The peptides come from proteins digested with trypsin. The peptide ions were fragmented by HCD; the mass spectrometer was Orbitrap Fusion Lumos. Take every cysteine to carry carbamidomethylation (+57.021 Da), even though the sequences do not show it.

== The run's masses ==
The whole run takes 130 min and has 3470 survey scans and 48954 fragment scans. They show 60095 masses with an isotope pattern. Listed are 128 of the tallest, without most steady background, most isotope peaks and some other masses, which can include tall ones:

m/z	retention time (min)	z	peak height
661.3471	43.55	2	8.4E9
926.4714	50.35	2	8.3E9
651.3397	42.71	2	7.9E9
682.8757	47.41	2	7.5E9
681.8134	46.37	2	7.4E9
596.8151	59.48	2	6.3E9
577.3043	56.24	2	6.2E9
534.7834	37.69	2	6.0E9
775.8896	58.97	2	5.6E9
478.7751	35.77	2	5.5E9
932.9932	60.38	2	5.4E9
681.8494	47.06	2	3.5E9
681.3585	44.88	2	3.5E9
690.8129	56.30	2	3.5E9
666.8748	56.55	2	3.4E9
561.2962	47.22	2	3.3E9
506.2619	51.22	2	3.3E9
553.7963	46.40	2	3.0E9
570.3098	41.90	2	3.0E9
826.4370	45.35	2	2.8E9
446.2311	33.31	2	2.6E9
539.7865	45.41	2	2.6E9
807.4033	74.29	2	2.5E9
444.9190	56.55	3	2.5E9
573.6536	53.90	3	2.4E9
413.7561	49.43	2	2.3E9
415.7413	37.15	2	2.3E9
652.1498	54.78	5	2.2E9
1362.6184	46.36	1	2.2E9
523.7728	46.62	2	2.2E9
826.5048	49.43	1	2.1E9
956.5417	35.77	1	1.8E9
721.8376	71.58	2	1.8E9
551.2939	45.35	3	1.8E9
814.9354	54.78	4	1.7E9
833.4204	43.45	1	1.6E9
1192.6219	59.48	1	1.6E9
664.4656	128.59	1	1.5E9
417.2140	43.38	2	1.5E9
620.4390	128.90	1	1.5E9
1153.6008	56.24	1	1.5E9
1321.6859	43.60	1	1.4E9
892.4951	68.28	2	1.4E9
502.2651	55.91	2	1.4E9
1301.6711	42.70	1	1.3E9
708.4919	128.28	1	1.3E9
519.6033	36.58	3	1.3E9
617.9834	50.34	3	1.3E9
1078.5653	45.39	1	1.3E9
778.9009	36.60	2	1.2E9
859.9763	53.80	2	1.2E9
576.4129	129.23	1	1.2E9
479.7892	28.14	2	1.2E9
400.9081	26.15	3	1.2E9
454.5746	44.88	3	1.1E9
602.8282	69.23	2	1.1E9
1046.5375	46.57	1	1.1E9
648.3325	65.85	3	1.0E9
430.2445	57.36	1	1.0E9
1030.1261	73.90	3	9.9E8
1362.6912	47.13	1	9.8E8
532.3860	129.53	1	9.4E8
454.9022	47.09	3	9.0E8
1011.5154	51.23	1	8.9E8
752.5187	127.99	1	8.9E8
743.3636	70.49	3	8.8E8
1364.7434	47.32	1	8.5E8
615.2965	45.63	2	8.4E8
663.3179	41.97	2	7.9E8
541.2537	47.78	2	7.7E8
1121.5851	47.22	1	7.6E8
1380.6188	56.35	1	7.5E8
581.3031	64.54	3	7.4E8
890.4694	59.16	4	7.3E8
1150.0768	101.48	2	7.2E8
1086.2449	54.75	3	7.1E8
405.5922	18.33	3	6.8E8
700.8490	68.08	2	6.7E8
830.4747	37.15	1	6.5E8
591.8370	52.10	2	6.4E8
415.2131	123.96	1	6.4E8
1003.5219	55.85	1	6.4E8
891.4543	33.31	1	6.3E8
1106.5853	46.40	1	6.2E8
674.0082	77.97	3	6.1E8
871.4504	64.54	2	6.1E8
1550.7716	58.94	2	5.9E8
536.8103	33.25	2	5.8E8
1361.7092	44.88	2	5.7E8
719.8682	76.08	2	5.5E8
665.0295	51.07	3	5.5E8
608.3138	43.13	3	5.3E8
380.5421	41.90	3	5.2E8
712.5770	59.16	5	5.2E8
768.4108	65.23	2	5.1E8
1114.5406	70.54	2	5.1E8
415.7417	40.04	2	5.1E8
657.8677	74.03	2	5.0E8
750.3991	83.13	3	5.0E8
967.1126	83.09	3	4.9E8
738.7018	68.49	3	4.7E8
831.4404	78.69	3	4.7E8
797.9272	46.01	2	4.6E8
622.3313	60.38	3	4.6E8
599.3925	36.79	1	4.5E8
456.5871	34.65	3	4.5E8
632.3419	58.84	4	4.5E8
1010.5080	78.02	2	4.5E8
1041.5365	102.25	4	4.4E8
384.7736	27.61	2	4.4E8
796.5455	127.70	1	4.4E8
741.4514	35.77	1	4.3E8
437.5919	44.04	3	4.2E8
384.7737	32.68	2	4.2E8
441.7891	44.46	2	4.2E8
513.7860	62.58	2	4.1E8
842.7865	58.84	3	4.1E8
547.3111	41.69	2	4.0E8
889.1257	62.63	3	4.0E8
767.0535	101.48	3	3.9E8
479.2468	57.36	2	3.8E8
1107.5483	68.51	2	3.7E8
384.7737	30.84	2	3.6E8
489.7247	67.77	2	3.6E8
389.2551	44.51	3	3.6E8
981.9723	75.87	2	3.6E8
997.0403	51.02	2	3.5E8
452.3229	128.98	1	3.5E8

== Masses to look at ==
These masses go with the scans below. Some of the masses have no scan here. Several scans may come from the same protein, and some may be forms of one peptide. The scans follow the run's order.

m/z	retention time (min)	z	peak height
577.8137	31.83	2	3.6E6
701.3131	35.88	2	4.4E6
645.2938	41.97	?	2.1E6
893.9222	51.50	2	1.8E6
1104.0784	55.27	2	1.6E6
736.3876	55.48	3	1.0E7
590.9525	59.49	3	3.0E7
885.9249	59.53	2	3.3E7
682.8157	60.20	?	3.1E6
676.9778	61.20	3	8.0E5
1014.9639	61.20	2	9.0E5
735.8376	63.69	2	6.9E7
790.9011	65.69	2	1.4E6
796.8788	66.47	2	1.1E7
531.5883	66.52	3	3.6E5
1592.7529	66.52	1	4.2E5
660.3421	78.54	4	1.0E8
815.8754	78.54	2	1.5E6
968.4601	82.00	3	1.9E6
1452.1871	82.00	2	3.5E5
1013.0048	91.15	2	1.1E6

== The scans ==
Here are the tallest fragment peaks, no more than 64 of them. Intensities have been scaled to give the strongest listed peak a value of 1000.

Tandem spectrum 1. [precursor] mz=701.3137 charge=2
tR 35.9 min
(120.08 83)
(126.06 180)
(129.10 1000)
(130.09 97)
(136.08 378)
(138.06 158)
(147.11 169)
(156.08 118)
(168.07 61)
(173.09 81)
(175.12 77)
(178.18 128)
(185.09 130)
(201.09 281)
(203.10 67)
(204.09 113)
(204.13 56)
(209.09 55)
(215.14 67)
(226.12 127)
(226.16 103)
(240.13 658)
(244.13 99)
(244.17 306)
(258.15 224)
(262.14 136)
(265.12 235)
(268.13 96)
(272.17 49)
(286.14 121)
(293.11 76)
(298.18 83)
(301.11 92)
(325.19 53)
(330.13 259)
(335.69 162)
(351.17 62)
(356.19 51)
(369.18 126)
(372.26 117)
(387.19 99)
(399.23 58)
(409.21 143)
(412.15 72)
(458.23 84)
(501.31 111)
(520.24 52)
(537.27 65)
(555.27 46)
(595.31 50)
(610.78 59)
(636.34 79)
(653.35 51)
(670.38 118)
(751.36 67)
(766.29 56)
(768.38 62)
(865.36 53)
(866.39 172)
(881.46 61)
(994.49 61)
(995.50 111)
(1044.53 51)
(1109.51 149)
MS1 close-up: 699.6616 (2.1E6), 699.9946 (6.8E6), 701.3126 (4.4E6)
Annotated peaks: 147.11 = y1, 262.14 = y2, 409.21 = y3, 537.27 = y4, 636.34 = y5, 751.36 = y6, 866.39 = y7, 994.49 = y8, 1109.51 = y9, 293.11 = b2, 766.29 = b6, 865.36 = b7, 129.10 = y1-H2O, 130.09 = y1-NH3, 244.13 = y2-H2O, 520.24 = y4-NH3, 610.78 = y10-H2O++, 265.12 = a2, 330.13 = DDV internal, 458.23 = KDDV internal, 120.08 = immonium F, 136.08 = immonium Y
Proposed sequence: YEDKDDVQFDK
ID confidence: 0.99

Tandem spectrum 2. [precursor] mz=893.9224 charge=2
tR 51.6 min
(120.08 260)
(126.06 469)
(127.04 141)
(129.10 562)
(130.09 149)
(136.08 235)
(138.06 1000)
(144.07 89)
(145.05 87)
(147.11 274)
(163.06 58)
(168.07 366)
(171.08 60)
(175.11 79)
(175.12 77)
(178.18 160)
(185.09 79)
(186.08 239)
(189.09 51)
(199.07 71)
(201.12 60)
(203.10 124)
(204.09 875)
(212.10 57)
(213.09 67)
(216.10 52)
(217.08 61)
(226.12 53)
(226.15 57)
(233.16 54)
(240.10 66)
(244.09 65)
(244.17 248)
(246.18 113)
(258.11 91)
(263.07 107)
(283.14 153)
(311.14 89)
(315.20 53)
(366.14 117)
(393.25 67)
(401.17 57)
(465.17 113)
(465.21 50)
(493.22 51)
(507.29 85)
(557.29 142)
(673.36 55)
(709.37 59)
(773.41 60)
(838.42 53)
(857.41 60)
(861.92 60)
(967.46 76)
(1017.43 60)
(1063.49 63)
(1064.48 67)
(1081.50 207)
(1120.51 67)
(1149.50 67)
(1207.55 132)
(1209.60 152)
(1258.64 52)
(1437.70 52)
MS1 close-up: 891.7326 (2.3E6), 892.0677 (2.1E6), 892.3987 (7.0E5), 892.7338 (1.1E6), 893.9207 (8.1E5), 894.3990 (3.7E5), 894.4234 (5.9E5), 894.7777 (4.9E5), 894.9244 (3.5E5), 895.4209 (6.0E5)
Annotated peaks: 147.11 = y1, 246.18 = y2, 393.25 = y3, 507.29 = y4, 709.37 = y6, 838.42 = y7, 967.46 = y8, 1081.50 = y9, 1209.60 = y10, 1437.70 = y12, 203.10 = b2, 465.17 = b4, 1149.50 = b10, 129.10 = y1-H2O, 130.09 = y1-NH3, 1063.49 = y9-H2O, 1064.48 = y9-NH3, 185.09 = b2-H2O, 401.17 = b4-CH4SO, 175.11 = a2, 861.92 = precursor-CH4SO++, 120.08 = immonium F
Proposed sequence: TTM[Oxidation]DLKNEEAMNFVK
ID confidence: 0.99

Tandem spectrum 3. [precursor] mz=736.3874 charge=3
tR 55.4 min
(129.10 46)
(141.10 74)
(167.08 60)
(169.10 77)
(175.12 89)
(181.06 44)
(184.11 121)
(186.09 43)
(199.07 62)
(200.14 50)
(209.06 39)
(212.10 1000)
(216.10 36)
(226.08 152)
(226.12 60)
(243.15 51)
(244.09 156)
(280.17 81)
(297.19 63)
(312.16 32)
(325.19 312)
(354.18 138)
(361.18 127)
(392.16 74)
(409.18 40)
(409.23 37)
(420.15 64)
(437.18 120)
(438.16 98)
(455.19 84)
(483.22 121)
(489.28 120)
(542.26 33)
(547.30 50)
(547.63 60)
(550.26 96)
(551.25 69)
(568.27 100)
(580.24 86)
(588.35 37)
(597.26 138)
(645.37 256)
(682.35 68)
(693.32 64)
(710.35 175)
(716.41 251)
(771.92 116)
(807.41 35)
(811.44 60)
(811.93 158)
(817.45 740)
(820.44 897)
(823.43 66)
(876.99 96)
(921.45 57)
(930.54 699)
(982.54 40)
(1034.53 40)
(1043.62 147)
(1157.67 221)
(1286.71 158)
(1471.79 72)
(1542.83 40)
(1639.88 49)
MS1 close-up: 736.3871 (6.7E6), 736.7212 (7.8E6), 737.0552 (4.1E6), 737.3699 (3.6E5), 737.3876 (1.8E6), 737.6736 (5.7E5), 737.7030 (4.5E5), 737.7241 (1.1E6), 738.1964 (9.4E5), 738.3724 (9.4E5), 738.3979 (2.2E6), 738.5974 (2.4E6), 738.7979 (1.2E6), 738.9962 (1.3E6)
Annotated peaks: 175.12 = y1, 361.18 = y3, 489.28 = y4, 588.35 = y5, 645.37 = y6, 716.41 = y7, 817.45 = y8, 409.23 = y8++, 930.54 = y9, 1043.62 = y10, 1157.67 = y11, 1286.71 = y12, 1471.79 = y14, 1542.83 = y15, 771.92 = y15++, 1639.88 = y16, 820.44 = y16++, 876.99 = y17++, 982.54 = y19++, 244.09 = b2, 455.19 = b4, 568.27 = b5, 921.45 = b9, 811.44 = y16-H2O++, 811.93 = y16-NH3++, 226.08 = b2-H2O, 437.18 = b4-H2O, 438.16 = b4-NH3, 550.26 = b5-H2O, 551.25 = b5-NH3, 216.10 = a2, 141.10 = PA-CO internal, 169.10 = PA internal, 184.11 = NP-CO internal, 186.09 = GQ internal, 212.10 = NP internal, 226.12 = PAG internal, 325.19 = PNL internal, 354.18 = PAGQ internal, 483.22 = PAGQE internal, 597.26 = PAGQEN internal
Proposed sequence: ENPNLPAGQENIITAGVKGER
ID confidence: 0.99

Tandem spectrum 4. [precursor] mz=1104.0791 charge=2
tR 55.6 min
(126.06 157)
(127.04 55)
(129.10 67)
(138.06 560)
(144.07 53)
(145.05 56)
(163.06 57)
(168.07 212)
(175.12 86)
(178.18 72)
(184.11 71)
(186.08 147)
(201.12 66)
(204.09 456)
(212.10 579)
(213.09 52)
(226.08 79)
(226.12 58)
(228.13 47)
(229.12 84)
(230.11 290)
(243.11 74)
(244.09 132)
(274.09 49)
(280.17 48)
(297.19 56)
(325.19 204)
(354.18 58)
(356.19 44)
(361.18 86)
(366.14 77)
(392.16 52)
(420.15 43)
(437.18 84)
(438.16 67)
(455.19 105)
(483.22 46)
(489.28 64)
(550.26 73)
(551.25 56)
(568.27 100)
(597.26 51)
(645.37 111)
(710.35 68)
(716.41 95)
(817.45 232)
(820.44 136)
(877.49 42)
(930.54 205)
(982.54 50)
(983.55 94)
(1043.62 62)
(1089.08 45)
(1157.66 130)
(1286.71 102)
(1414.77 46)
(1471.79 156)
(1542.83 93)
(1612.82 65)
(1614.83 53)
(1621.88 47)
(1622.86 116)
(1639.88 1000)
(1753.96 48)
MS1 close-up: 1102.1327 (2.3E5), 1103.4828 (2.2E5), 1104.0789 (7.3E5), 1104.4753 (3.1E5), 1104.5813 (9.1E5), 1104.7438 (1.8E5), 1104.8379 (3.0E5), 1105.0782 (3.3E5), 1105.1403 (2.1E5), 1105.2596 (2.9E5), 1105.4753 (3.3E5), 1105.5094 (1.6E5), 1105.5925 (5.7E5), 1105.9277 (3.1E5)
Same neutral mass as scan 3, at another charge and at about the same time. The peaks in common include scan 3's y10, y11, y12, y14, y15, y16, y16++ and y19++.
Annotated peaks: 175.12 = y1, 361.18 = y3, 489.28 = y4, 645.37 = y6, 716.41 = y7, 817.45 = y8, 930.54 = y9, 1043.62 = y10, 1157.66 = y11, 1286.71 = y12, 1414.77 = y13, 1471.79 = y14, 1542.83 = y15, 1639.88 = y16, 820.44 = y16++, 982.54 = y19++, 244.09 = b2, 455.19 = b4, 568.27 = b5, 1621.88 = y16-H2O, 1622.86 = y16-NH3, 226.08 = b2-H2O, 437.18 = b4-H2O, 438.16 = b4-NH3, 550.26 = b5-H2O, 551.25 = b5-NH3, 184.11 = NP-CO internal, 212.10 = NP internal, 226.12 = PAG internal, 228.13 = NL internal, 230.11 = TAG internal, 325.19 = PNL internal, 354.18 = PAGQ internal, 483.22 = PAGQE internal, 597.26 = PAGQEN internal
Proposed sequence: ENPNLPAGQENIITAGVKGER
ID confidence: 0.99

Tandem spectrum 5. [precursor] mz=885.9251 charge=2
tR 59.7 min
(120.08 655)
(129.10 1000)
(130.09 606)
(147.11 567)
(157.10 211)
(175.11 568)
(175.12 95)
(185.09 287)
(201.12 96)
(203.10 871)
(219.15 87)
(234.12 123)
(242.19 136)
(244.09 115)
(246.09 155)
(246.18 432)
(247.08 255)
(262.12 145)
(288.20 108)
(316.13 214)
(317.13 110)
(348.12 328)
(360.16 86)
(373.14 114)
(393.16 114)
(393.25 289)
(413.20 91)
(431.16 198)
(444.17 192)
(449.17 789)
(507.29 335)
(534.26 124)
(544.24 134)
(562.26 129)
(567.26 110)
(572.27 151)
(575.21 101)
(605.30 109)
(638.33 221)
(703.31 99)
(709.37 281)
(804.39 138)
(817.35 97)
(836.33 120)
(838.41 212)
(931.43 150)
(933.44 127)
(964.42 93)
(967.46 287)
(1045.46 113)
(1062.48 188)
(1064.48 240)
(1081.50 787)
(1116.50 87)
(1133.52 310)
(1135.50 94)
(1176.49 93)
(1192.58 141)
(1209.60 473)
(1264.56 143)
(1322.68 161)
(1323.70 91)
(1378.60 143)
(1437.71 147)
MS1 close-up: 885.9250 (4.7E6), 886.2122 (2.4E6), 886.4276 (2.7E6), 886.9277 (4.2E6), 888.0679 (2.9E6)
Relative to scan 2, the neutral mass is about 15.99 Da lighter. The peaks in common include scan 2's y3, y4, y6, y7, y8, y9, y10 and y12. Shifted by that mass: that scan's b4 to 449.17, b10 to 1133.52.
Annotated peaks: 147.11 = y1, 246.18 = y2, 393.25 = y3, 507.29 = y4, 638.33 = y5, 709.37 = y6, 838.41 = y7, 967.46 = y8, 1081.50 = y9, 1209.60 = y10, 605.30 = y10++, 1322.68 = y11, 1437.71 = y12, 203.10 = b2, 449.17 = b4, 562.26 = b5, 804.39 = b7, 933.44 = b8, 1062.48 = b9, 1133.52 = b10, 567.26 = b10++, 1264.56 = b11, 1378.60 = b12, 129.10 = y1-H2O, 130.09 = y1-NH3, 1064.48 = y9-NH3, 1192.58 = y10-NH3, 185.09 = b2-H2O, 316.13 = b3-H2O, 431.16 = b4-H2O, 544.24 = b5-H2O, 1045.46 = b9-NH3, 1116.50 = b10-NH3, 175.11 = a2, 534.26 = a5, 234.12 = NF-CO internal, 242.19 = LK internal, 244.09 = NE internal, 246.09 = MN internal, 247.08 = MD internal, 262.12 = NF internal, 317.13 = AMN internal, 348.12 = TMD internal, 360.16 = MDL internal, 373.14 = NEE internal, 393.16 = MNF internal, 444.17 = NEEA internal, 120.08 = immonium F
Proposed sequence: TTMDLKNEEAMNFVK
ID confidence: 0.99

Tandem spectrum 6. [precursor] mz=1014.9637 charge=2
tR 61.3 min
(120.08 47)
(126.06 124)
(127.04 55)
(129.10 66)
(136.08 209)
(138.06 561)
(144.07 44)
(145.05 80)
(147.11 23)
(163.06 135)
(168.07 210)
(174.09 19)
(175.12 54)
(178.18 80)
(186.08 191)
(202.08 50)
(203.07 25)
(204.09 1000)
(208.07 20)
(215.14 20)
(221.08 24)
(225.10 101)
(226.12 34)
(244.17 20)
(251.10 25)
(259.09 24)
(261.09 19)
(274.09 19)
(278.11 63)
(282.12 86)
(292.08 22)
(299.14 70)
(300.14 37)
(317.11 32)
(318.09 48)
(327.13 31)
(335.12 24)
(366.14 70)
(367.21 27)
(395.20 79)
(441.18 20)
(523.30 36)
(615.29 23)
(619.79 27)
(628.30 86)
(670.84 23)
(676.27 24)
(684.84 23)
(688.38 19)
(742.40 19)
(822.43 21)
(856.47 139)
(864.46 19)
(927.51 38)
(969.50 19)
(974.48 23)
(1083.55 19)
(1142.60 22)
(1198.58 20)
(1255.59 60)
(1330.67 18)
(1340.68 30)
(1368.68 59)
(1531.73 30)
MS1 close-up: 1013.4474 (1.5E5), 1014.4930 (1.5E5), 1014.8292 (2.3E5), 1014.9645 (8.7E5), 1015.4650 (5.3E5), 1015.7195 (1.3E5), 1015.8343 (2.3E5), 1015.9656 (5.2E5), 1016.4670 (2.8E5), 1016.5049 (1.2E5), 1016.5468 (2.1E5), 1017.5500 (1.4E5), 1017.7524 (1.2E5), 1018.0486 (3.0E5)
Annotated peaks: 221.08 = y2, 335.12 = y3, 225.10 = b2, 282.12 = b3, 395.20 = b4, 523.30 = b5, 822.43 = b8, 969.50 = b9, 1083.55 = b10, 1198.58 = b11, 1255.59 = b12, 628.30 = b12++, 1368.68 = b13, 684.84 = b13++, 1531.73 = b14, 203.07 = y2-H2O, 317.11 = y3-H2O, 318.09 = y3-NH3, 619.79 = b12-NH3++, 367.21 = a4, 1340.68 = a13, 300.14 = PMA internal, 441.18 = YYN internal, 120.08 = immonium F, 136.08 = immonium Y
Proposed sequence: SHGLKPMAFNDGIYYNSD
ID confidence: 0.99

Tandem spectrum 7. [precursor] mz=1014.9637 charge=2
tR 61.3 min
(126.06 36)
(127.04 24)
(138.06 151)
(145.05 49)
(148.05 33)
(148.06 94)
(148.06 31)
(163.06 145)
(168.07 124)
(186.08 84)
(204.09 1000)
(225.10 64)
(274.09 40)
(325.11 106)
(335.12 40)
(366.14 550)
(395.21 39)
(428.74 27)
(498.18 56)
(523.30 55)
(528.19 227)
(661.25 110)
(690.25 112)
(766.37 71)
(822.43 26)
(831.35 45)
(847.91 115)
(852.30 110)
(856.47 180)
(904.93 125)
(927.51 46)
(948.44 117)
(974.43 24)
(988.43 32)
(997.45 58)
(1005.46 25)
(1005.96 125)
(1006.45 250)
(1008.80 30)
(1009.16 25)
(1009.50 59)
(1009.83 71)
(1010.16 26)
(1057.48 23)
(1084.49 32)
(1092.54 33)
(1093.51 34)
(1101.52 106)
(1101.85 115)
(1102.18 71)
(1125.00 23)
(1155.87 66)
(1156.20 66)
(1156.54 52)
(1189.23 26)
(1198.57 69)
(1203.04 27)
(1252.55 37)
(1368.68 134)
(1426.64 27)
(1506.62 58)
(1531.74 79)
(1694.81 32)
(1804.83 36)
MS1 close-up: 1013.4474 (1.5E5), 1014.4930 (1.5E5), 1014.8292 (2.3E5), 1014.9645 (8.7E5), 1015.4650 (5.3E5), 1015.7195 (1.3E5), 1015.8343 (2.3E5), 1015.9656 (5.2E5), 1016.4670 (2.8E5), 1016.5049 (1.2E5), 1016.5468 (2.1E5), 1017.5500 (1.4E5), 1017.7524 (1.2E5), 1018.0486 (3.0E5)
Same precursor as scan 6 and at about the same time. Recurring here: scan 6's b2, b4, b5, b8, b11, b13, b14 and y3.
Annotated peaks: 335.12 = y3, 498.18 = y4, 661.25 = y5, 831.35 = y7, 1506.62 = y13, 1804.83 = y16, 225.10 = b2, 395.21 = b4, 523.30 = b5, 822.43 = b8, 1198.57 = b11, 1368.68 = b13, 1531.74 = b14, 766.37 = b14++, 1694.81 = b15, 847.91 = b15++, 904.93 = b16++, 948.44 = b17++, 1005.96 = precursor-H2O++, 1006.45 = precursor-NH3++
Proposed sequence: SHGLKPMAFNDGIYYNSD
ID confidence: 0.99

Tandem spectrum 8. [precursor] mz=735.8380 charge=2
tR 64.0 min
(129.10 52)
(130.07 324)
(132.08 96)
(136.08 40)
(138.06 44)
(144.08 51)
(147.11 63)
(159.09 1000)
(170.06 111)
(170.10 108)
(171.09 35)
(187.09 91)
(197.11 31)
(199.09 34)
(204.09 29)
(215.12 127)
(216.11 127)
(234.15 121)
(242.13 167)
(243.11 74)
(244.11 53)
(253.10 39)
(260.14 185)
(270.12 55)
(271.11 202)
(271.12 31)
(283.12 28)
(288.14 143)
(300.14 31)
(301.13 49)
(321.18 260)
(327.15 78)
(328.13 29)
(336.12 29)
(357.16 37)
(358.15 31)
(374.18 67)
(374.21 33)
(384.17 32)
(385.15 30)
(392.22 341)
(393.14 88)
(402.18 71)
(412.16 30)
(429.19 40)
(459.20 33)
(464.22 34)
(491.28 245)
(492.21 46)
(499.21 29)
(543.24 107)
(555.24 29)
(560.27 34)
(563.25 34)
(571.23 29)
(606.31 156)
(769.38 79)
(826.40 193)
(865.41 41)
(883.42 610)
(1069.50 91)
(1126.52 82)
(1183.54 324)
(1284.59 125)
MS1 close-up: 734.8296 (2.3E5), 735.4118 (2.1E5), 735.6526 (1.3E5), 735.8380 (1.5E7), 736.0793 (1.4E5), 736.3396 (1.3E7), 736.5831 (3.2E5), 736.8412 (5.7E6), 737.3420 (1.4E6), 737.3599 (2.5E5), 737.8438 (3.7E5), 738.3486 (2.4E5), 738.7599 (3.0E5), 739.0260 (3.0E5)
Annotated peaks: 147.11 = y1, 234.15 = y2, 321.18 = y3, 392.22 = y4, 491.28 = y5, 606.31 = y6, 769.38 = y7, 826.40 = y8, 883.42 = y9, 1069.50 = y10, 1126.52 = y11, 1183.54 = y12, 1284.59 = y13, 288.14 = b2, 402.18 = b4, 129.10 = y1-H2O, 374.21 = y4-H2O, 865.41 = y9-H2O, 270.12 = b2-H2O, 327.15 = b3-H2O, 384.17 = b4-H2O, 260.14 = a2, 374.18 = a4, 216.11 = GW-CO internal, 244.11 = GW internal, 301.13 = GGW internal, 336.12 = GYD internal, 358.15 = GGWG internal, 393.14 = GGYD internal, 136.08 = immonium Y, 159.09 = immonium W
Proposed sequence: WTGGWGGYDVASSK
ID confidence: 0.99

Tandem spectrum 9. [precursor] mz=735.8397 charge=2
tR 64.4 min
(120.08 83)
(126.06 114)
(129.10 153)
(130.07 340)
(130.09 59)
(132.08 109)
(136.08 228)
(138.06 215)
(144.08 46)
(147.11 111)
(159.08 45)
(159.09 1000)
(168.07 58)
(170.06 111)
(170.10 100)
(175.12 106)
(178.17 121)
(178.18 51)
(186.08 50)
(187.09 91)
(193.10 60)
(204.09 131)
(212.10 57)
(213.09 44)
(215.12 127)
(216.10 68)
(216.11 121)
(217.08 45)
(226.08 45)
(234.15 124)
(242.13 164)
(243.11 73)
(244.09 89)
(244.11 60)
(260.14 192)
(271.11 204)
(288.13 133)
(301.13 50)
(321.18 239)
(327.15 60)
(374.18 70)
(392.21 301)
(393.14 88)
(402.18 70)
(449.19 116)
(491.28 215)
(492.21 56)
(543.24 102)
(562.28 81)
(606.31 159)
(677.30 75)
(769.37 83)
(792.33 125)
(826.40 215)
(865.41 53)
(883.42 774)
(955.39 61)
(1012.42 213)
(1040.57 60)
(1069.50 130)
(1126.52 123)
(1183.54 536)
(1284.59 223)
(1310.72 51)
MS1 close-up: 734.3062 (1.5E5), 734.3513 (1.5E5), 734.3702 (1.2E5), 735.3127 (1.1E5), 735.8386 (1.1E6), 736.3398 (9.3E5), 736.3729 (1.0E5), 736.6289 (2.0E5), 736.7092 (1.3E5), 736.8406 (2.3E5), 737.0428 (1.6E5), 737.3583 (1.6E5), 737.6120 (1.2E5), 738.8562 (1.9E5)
Same precursor as scan 8 and at about the same time. Shared peaks include that scan's y6, y7, y8, y9, y10, y11, y12 and y13.
Annotated peaks: 147.11 = y1, 234.15 = y2, 321.18 = y3, 392.21 = y4, 491.28 = y5, 606.31 = y6, 769.37 = y7, 826.40 = y8, 883.42 = y9, 1069.50 = y10, 1126.52 = y11, 1183.54 = y12, 1284.59 = y13, 288.13 = b2, 402.18 = b4, 129.10 = y1-H2O, 130.09 = y1-NH3, 865.41 = y9-H2O, 327.15 = b3-H2O, 260.14 = a2, 374.18 = a4, 159.08 = TG internal, 216.10 = TGG internal, 216.11 = GW-CO internal, 244.11 = GW internal, 301.13 = GGW internal, 393.14 = GGYD internal, 136.08 = immonium Y, 159.09 = immonium W
Proposed sequence: WTGGWGGYDVASSK
ID confidence: 0.99

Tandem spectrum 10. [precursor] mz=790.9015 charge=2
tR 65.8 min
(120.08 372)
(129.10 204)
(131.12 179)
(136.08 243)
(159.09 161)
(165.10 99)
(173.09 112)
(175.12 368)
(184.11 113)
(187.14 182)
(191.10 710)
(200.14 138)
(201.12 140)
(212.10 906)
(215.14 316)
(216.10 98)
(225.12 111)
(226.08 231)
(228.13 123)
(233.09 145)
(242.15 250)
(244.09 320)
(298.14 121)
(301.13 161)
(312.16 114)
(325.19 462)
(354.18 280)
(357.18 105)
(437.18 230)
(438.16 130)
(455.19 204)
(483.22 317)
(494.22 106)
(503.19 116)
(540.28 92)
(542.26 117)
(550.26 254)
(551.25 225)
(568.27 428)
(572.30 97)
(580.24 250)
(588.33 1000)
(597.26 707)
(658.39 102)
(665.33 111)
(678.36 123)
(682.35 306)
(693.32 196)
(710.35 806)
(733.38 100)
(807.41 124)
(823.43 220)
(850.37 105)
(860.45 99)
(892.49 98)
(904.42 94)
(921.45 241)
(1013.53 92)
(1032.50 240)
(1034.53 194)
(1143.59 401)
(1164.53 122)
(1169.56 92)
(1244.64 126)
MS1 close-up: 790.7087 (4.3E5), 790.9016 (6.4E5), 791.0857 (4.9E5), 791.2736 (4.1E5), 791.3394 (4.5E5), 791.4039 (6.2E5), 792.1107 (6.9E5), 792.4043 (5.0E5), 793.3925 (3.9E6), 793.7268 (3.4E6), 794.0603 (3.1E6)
Against scan 3, the neutral mass is about 626.35 Da lighter. Recurring here: that scan's b2, b4, b5 and b9. Shifted by that mass: that scan's y8 to 191.10 (y2 here), y16 to 1013.53 (y10 here).
Annotated peaks: 191.10 = y2, 1013.53 = y10, 244.09 = b2, 455.19 = b4, 568.27 = b5, 665.33 = b6, 921.45 = b9, 1164.53 = b11, 173.09 = y2-H2O, 226.08 = b2-H2O, 437.18 = b4-H2O, 438.16 = b4-NH3, 550.26 = b5-H2O, 551.25 = b5-NH3, 904.42 = b9-NH3, 216.10 = a2, 540.28 = a5, 325.19 = PNL internal, 354.18 = PAGQ internal, 357.18 = ENI internal, 483.22 = PAGQE internal, 597.26 = PAGQEN internal
Proposed sequence: ENPNLPAGQENIITA
ID confidence: 0.99

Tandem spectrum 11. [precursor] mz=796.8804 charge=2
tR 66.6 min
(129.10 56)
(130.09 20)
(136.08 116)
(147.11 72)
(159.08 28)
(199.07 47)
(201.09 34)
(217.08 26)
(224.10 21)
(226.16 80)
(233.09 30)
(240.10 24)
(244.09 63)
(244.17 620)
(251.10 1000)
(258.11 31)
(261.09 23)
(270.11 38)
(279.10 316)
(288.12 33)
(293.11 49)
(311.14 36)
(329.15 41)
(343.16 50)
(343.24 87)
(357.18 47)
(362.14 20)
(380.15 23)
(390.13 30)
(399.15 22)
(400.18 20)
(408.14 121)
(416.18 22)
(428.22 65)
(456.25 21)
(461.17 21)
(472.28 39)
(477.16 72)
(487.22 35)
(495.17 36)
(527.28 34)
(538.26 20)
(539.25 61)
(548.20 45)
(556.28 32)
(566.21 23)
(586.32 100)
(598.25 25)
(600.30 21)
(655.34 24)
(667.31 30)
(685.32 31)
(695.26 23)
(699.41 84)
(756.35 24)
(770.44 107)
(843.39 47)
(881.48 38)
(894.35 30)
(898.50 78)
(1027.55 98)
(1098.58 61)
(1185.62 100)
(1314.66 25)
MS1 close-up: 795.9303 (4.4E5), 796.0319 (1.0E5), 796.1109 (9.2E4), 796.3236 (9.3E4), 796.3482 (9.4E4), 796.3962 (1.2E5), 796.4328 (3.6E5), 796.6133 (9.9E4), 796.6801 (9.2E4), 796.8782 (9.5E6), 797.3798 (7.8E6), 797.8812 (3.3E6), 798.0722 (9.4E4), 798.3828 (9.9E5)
Annotated peaks: 147.11 = y1, 244.17 = y2, 343.24 = y3, 472.28 = y4, 586.32 = y5, 699.41 = y6, 770.44 = y7, 898.50 = y8, 1027.55 = y9, 1098.58 = y10, 1185.62 = y11, 1314.66 = y12, 279.10 = b2, 408.14 = b3, 495.17 = b4, 566.21 = b5, 695.26 = b6, 894.35 = b8, 129.10 = y1-H2O, 130.09 = y1-NH3, 226.16 = y2-H2O, 881.48 = y8-NH3, 261.09 = b2-H2O, 390.13 = b3-H2O, 477.16 = b4-H2O, 548.20 = b5-H2O, 251.10 = a2, 380.15 = a3, 159.08 = SA internal, 199.07 = ES-H2O internal, 201.09 = AE internal, 217.08 = ES internal, 240.10 = EQ-H2O internal, 244.09 = NE internal, 258.11 = EQ internal, 270.11 = ESA-H2O internal, 288.12 = ESA internal, 293.11 = YE internal, 311.14 = AEQ-H2O internal, 329.15 = AEQ internal, 343.16 = NEV internal, 357.18 = LNE internal, 400.18 = AEQA internal, 416.18 = SAEQ internal, 428.22 = ALNE internal, 456.25 = LNEV internal, 136.08 = immonium Y
Proposed sequence: DYESAEQALNEVPK
ID confidence: 0.99

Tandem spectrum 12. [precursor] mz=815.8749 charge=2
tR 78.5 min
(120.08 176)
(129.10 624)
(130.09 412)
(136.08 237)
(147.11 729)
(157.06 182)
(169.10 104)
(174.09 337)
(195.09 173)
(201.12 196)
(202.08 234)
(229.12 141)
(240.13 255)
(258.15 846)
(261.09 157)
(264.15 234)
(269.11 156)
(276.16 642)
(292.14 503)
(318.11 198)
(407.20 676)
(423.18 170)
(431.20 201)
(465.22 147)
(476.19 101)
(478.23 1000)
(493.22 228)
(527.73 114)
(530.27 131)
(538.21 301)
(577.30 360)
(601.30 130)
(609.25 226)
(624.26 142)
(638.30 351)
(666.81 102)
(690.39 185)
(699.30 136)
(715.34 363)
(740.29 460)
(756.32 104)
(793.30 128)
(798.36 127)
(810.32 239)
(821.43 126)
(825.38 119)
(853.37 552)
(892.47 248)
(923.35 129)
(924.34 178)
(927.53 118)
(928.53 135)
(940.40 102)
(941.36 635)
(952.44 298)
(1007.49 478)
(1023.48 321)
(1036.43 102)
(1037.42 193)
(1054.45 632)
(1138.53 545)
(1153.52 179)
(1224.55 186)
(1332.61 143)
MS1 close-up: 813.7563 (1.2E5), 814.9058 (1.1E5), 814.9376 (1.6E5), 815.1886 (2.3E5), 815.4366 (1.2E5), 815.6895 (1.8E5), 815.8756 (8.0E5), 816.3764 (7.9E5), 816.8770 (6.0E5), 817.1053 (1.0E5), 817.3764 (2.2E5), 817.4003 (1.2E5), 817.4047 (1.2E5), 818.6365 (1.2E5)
Annotated peaks: 147.11 = y1, 276.16 = y2, 407.20 = y3, 478.23 = y4, 577.30 = y5, 690.39 = y6, 821.43 = y7, 892.47 = y8, 1007.49 = y9, 1138.53 = y10, 638.30 = y11++, 1332.61 = y12, 666.81 = y12++, 715.34 = y13++, 202.08 = b2, 493.22 = b5, 624.26 = b6, 810.32 = b8, 941.36 = b9, 1054.45 = b10, 527.73 = b10++, 1153.52 = b11, 1224.55 = b12, 129.10 = y1-H2O, 130.09 = y1-NH3, 258.15 = y2-H2O, 476.19 = b5-NH3, 793.30 = b8-NH3, 923.35 = b9-H2O, 924.34 = b9-NH3, 1036.43 = b10-H2O, 1037.42 = b10-NH3, 174.09 = a2, 465.22 = a5, 195.09 = GH internal, 261.09 = ME internal, 269.11 = HM internal, 292.14 = PGH internal, 318.11 = MDA internal, 423.18 = PGHM internal, 431.20 = DAML internal, 538.21 = PGHMD internal, 609.25 = PGHMDA internal
Proposed sequence: NSPGHMDAMLVAMEK
ID confidence: 0.99

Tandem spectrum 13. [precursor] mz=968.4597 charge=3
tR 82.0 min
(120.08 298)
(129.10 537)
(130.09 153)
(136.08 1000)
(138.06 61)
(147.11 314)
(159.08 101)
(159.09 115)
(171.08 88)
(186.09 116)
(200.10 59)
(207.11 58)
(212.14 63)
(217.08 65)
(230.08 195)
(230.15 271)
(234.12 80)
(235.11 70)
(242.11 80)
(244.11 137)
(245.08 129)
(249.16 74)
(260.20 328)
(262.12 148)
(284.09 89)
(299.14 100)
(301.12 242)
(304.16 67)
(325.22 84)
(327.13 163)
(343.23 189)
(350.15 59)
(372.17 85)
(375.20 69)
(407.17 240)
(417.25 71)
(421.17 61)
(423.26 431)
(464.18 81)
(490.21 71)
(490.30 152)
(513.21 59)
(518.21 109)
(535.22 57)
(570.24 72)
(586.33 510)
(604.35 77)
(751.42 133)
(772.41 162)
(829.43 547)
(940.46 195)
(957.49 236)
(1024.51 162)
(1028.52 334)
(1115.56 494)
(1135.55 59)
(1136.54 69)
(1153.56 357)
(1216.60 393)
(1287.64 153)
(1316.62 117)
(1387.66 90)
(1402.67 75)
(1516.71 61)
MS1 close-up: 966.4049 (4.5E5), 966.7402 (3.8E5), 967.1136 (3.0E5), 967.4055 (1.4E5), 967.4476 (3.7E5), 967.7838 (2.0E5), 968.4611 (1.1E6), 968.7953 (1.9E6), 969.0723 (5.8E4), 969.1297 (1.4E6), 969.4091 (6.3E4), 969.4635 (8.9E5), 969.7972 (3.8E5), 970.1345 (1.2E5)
Annotated peaks: 147.11 = y1, 260.20 = y2, 423.26 = y3, 586.33 = y4, 772.41 = y5, 829.43 = y6, 957.49 = y7, 1028.52 = y8, 1115.56 = y9, 1216.60 = y10, 1287.64 = y11, 1402.67 = y12, 1516.71 = y13, 230.15 = b2, 343.23 = b3, 490.30 = b4, 604.35 = b5, 751.42 = b6, 1024.51 = b9, 1153.56 = b10, 1316.62 = b11, 1387.66 = b12, 129.10 = y1-H2O, 130.09 = y1-NH3, 940.46 = y7-NH3, 212.14 = b2-H2O, 325.22 = b3-H2O, 1135.55 = b10-H2O, 1136.54 = b10-NH3, 159.08 = GT internal, 186.09 = AN internal, 200.10 = AQ internal, 207.11 = YA-CO internal, 217.08 = TD internal, 230.08 = ND internal, 234.12 = FN-CO internal, 235.11 = YA internal, 244.11 = GW internal, 245.08 = DE internal, 262.12 = FN internal, 299.14 = YY-CO internal, 301.12 = AND internal, 327.13 = YY internal, 350.15 = WY internal, 372.17 = QGW internal, 375.20 = IFN internal, 407.17 = GWY internal, 421.17 = FGTD internal, 464.18 = YAND internal, 513.21 = WYY internal, 570.24 = GWYY internal, 120.08 = immonium F, 136.08 = immonium Y, 159.09 = immonium W
Proposed sequence: TKIFNFGTDEYANDATSAQGWYYLK
ID confidence: 0.99

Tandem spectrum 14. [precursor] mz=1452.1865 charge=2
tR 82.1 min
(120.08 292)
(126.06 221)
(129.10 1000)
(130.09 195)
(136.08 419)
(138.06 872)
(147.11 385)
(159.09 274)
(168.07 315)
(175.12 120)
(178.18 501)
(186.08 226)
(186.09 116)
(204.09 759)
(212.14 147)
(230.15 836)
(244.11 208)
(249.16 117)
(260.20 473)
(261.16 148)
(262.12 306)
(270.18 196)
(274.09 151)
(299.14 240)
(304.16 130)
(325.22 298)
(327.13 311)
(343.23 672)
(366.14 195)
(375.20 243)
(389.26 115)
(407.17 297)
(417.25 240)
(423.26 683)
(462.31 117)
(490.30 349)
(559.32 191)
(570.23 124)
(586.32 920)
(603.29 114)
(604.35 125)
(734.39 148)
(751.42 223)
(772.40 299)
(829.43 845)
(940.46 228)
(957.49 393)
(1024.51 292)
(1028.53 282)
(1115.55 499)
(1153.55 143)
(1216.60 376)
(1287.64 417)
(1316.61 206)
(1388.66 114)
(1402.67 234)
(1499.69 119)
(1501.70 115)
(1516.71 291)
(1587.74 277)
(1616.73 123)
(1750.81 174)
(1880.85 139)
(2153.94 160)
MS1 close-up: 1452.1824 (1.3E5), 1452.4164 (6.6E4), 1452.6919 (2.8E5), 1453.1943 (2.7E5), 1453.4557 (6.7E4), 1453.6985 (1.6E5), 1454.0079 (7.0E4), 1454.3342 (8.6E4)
Same neutral mass as scan 13, at another charge and at about the same time. Shared peaks include that scan's y5, y6, y7, y9, y10, y11, y12 and y13.
Annotated peaks: 147.11 = y1, 260.20 = y2, 423.26 = y3, 586.32 = y4, 772.40 = y5, 829.43 = y6, 957.49 = y7, 1115.55 = y9, 1216.60 = y10, 1287.64 = y11, 1402.67 = y12, 1516.71 = y13, 1587.74 = y14, 1750.81 = y15, 230.15 = b2, 343.23 = b3, 490.30 = b4, 604.35 = b5, 751.42 = b6, 1024.51 = b9, 1153.55 = b10, 1316.61 = b11, 1501.70 = b13, 1616.73 = b14, 129.10 = y1-H2O, 130.09 = y1-NH3, 940.46 = y7-NH3, 1499.69 = y13-NH3, 212.14 = b2-H2O, 325.22 = b3-H2O, 734.39 = b6-NH3, 462.31 = a4, 186.09 = AN internal, 244.11 = GW internal, 261.16 = IF internal, 262.12 = FN internal, 299.14 = YY-CO internal, 327.13 = YY internal, 375.20 = IFN internal, 389.26 = KIF internal, 407.17 = GWY internal, 570.23 = GWYY internal, 120.08 = immonium F, 136.08 = immonium Y, 159.09 = immonium W
Proposed sequence: TKIFNFGTDEYANDATSAQGWYYLK
ID confidence: 0.99

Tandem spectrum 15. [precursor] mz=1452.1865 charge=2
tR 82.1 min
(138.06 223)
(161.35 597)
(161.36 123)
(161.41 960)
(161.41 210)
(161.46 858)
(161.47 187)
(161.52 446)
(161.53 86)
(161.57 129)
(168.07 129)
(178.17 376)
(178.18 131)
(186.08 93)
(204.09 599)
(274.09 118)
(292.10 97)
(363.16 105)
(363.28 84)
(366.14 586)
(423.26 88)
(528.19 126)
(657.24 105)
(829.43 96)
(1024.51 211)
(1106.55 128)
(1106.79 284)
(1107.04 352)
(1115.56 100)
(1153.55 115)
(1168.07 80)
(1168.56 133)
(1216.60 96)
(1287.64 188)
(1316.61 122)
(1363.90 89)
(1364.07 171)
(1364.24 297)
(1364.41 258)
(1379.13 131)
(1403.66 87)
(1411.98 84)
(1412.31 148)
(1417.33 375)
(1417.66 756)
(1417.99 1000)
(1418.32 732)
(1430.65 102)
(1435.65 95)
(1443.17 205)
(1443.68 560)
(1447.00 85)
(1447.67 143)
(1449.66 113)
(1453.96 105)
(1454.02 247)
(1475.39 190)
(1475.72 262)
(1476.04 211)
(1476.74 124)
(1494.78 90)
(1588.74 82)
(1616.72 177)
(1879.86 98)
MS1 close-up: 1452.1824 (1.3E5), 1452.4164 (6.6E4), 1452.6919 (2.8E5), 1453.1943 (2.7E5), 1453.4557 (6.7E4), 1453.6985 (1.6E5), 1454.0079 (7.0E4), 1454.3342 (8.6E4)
The same precursor as scan 14 and at about the same time. Shared peaks include scan 14's b10, b11, b14, y3, y6, y9, y10 and y11.
Annotated peaks: 423.26 = y3, 829.43 = y6, 1115.56 = y9, 1216.60 = y10, 1287.64 = y11, 1879.86 = y16, 1024.51 = b9, 1153.55 = b10, 1316.61 = b11, 1616.72 = b14, 1379.13 = b24++, 1443.17 = precursor-H2O++, 1443.68 = precursor-NH3++
Proposed sequence: TKIFNFGTDEYANDATSAQGWYYLK
ID confidence: 0.90

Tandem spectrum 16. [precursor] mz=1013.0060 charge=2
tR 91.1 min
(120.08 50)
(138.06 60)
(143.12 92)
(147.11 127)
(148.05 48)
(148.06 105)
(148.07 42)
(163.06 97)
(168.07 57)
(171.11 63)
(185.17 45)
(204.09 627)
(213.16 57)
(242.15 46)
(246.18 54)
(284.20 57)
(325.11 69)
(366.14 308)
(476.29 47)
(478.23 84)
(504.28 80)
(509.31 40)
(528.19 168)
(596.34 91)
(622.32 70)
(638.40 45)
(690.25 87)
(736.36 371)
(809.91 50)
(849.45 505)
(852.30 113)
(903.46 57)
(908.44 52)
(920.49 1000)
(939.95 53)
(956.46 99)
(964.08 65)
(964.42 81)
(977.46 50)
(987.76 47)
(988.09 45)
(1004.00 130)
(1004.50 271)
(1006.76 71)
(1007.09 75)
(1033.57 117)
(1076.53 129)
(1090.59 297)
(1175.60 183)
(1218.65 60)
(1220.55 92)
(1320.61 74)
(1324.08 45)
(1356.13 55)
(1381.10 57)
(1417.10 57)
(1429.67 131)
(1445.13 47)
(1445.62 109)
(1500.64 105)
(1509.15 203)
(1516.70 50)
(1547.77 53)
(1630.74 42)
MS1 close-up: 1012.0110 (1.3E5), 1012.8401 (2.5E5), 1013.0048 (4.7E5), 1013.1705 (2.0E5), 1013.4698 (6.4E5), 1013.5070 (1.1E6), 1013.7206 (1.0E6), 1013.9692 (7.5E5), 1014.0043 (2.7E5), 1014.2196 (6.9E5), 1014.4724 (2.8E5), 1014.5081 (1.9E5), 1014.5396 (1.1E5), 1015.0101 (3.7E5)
Relative to scan 12, the neutral mass is about 394.26 Da heavier. Shared peaks include scan 12's y1 and y4. Shifted by that mass: scan 12's b2 to 596.34 (b6 here), b11 to 1547.77 (b15 here).
Annotated peaks: 147.11 = y1, 478.23 = y4, 1429.67 = y13, 1516.70 = y14, 1630.74 = y15, 956.46 = y18++, 509.31 = b5, 596.34 = b6, 1547.77 = b15, 809.91 = b16++, 939.95 = b18++, 1004.00 = precursor-H2O++, 1004.50 = precursor-NH3++
Proposed sequence: IPAINSPGHMDAMLVAMEK
ID confidence: 0.85

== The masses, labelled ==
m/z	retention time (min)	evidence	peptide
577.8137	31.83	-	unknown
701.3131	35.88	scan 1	YEDKDDVQFDK
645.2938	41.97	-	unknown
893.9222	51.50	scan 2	TTM[Oxidation]DLKNEEAMNFVK
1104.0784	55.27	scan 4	ENPNLPAGQENIITAGVKGER
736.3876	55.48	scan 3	ENPNLPAGQENIITAGVKGER
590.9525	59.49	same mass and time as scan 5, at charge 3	TTMDLKNEEAMNFVK
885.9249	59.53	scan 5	TTMDLKNEEAMNFVK
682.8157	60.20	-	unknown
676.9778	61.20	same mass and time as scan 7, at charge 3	SHGLKPMAFNDGIYYNSD
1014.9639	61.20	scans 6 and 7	SHGLKPMAFNDGIYYNSD
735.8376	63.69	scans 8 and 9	WTGGWGGYDVASSK
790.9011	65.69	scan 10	ENPNLPAGQENIITA
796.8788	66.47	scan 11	DYESAEQALNEVPK
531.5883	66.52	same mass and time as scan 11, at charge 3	DYESAEQALNEVPK
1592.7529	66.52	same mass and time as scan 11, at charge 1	DYESAEQALNEVPK
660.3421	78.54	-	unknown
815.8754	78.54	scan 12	NSPGHMDAMLVAMEK
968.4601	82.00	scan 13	TKIFNFGTDEYANDATSAQGWYYLK
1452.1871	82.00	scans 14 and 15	TKIFNFGTDEYANDATSAQGWYYLK
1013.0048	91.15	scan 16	IPAINSPGHMDAMLVAMEK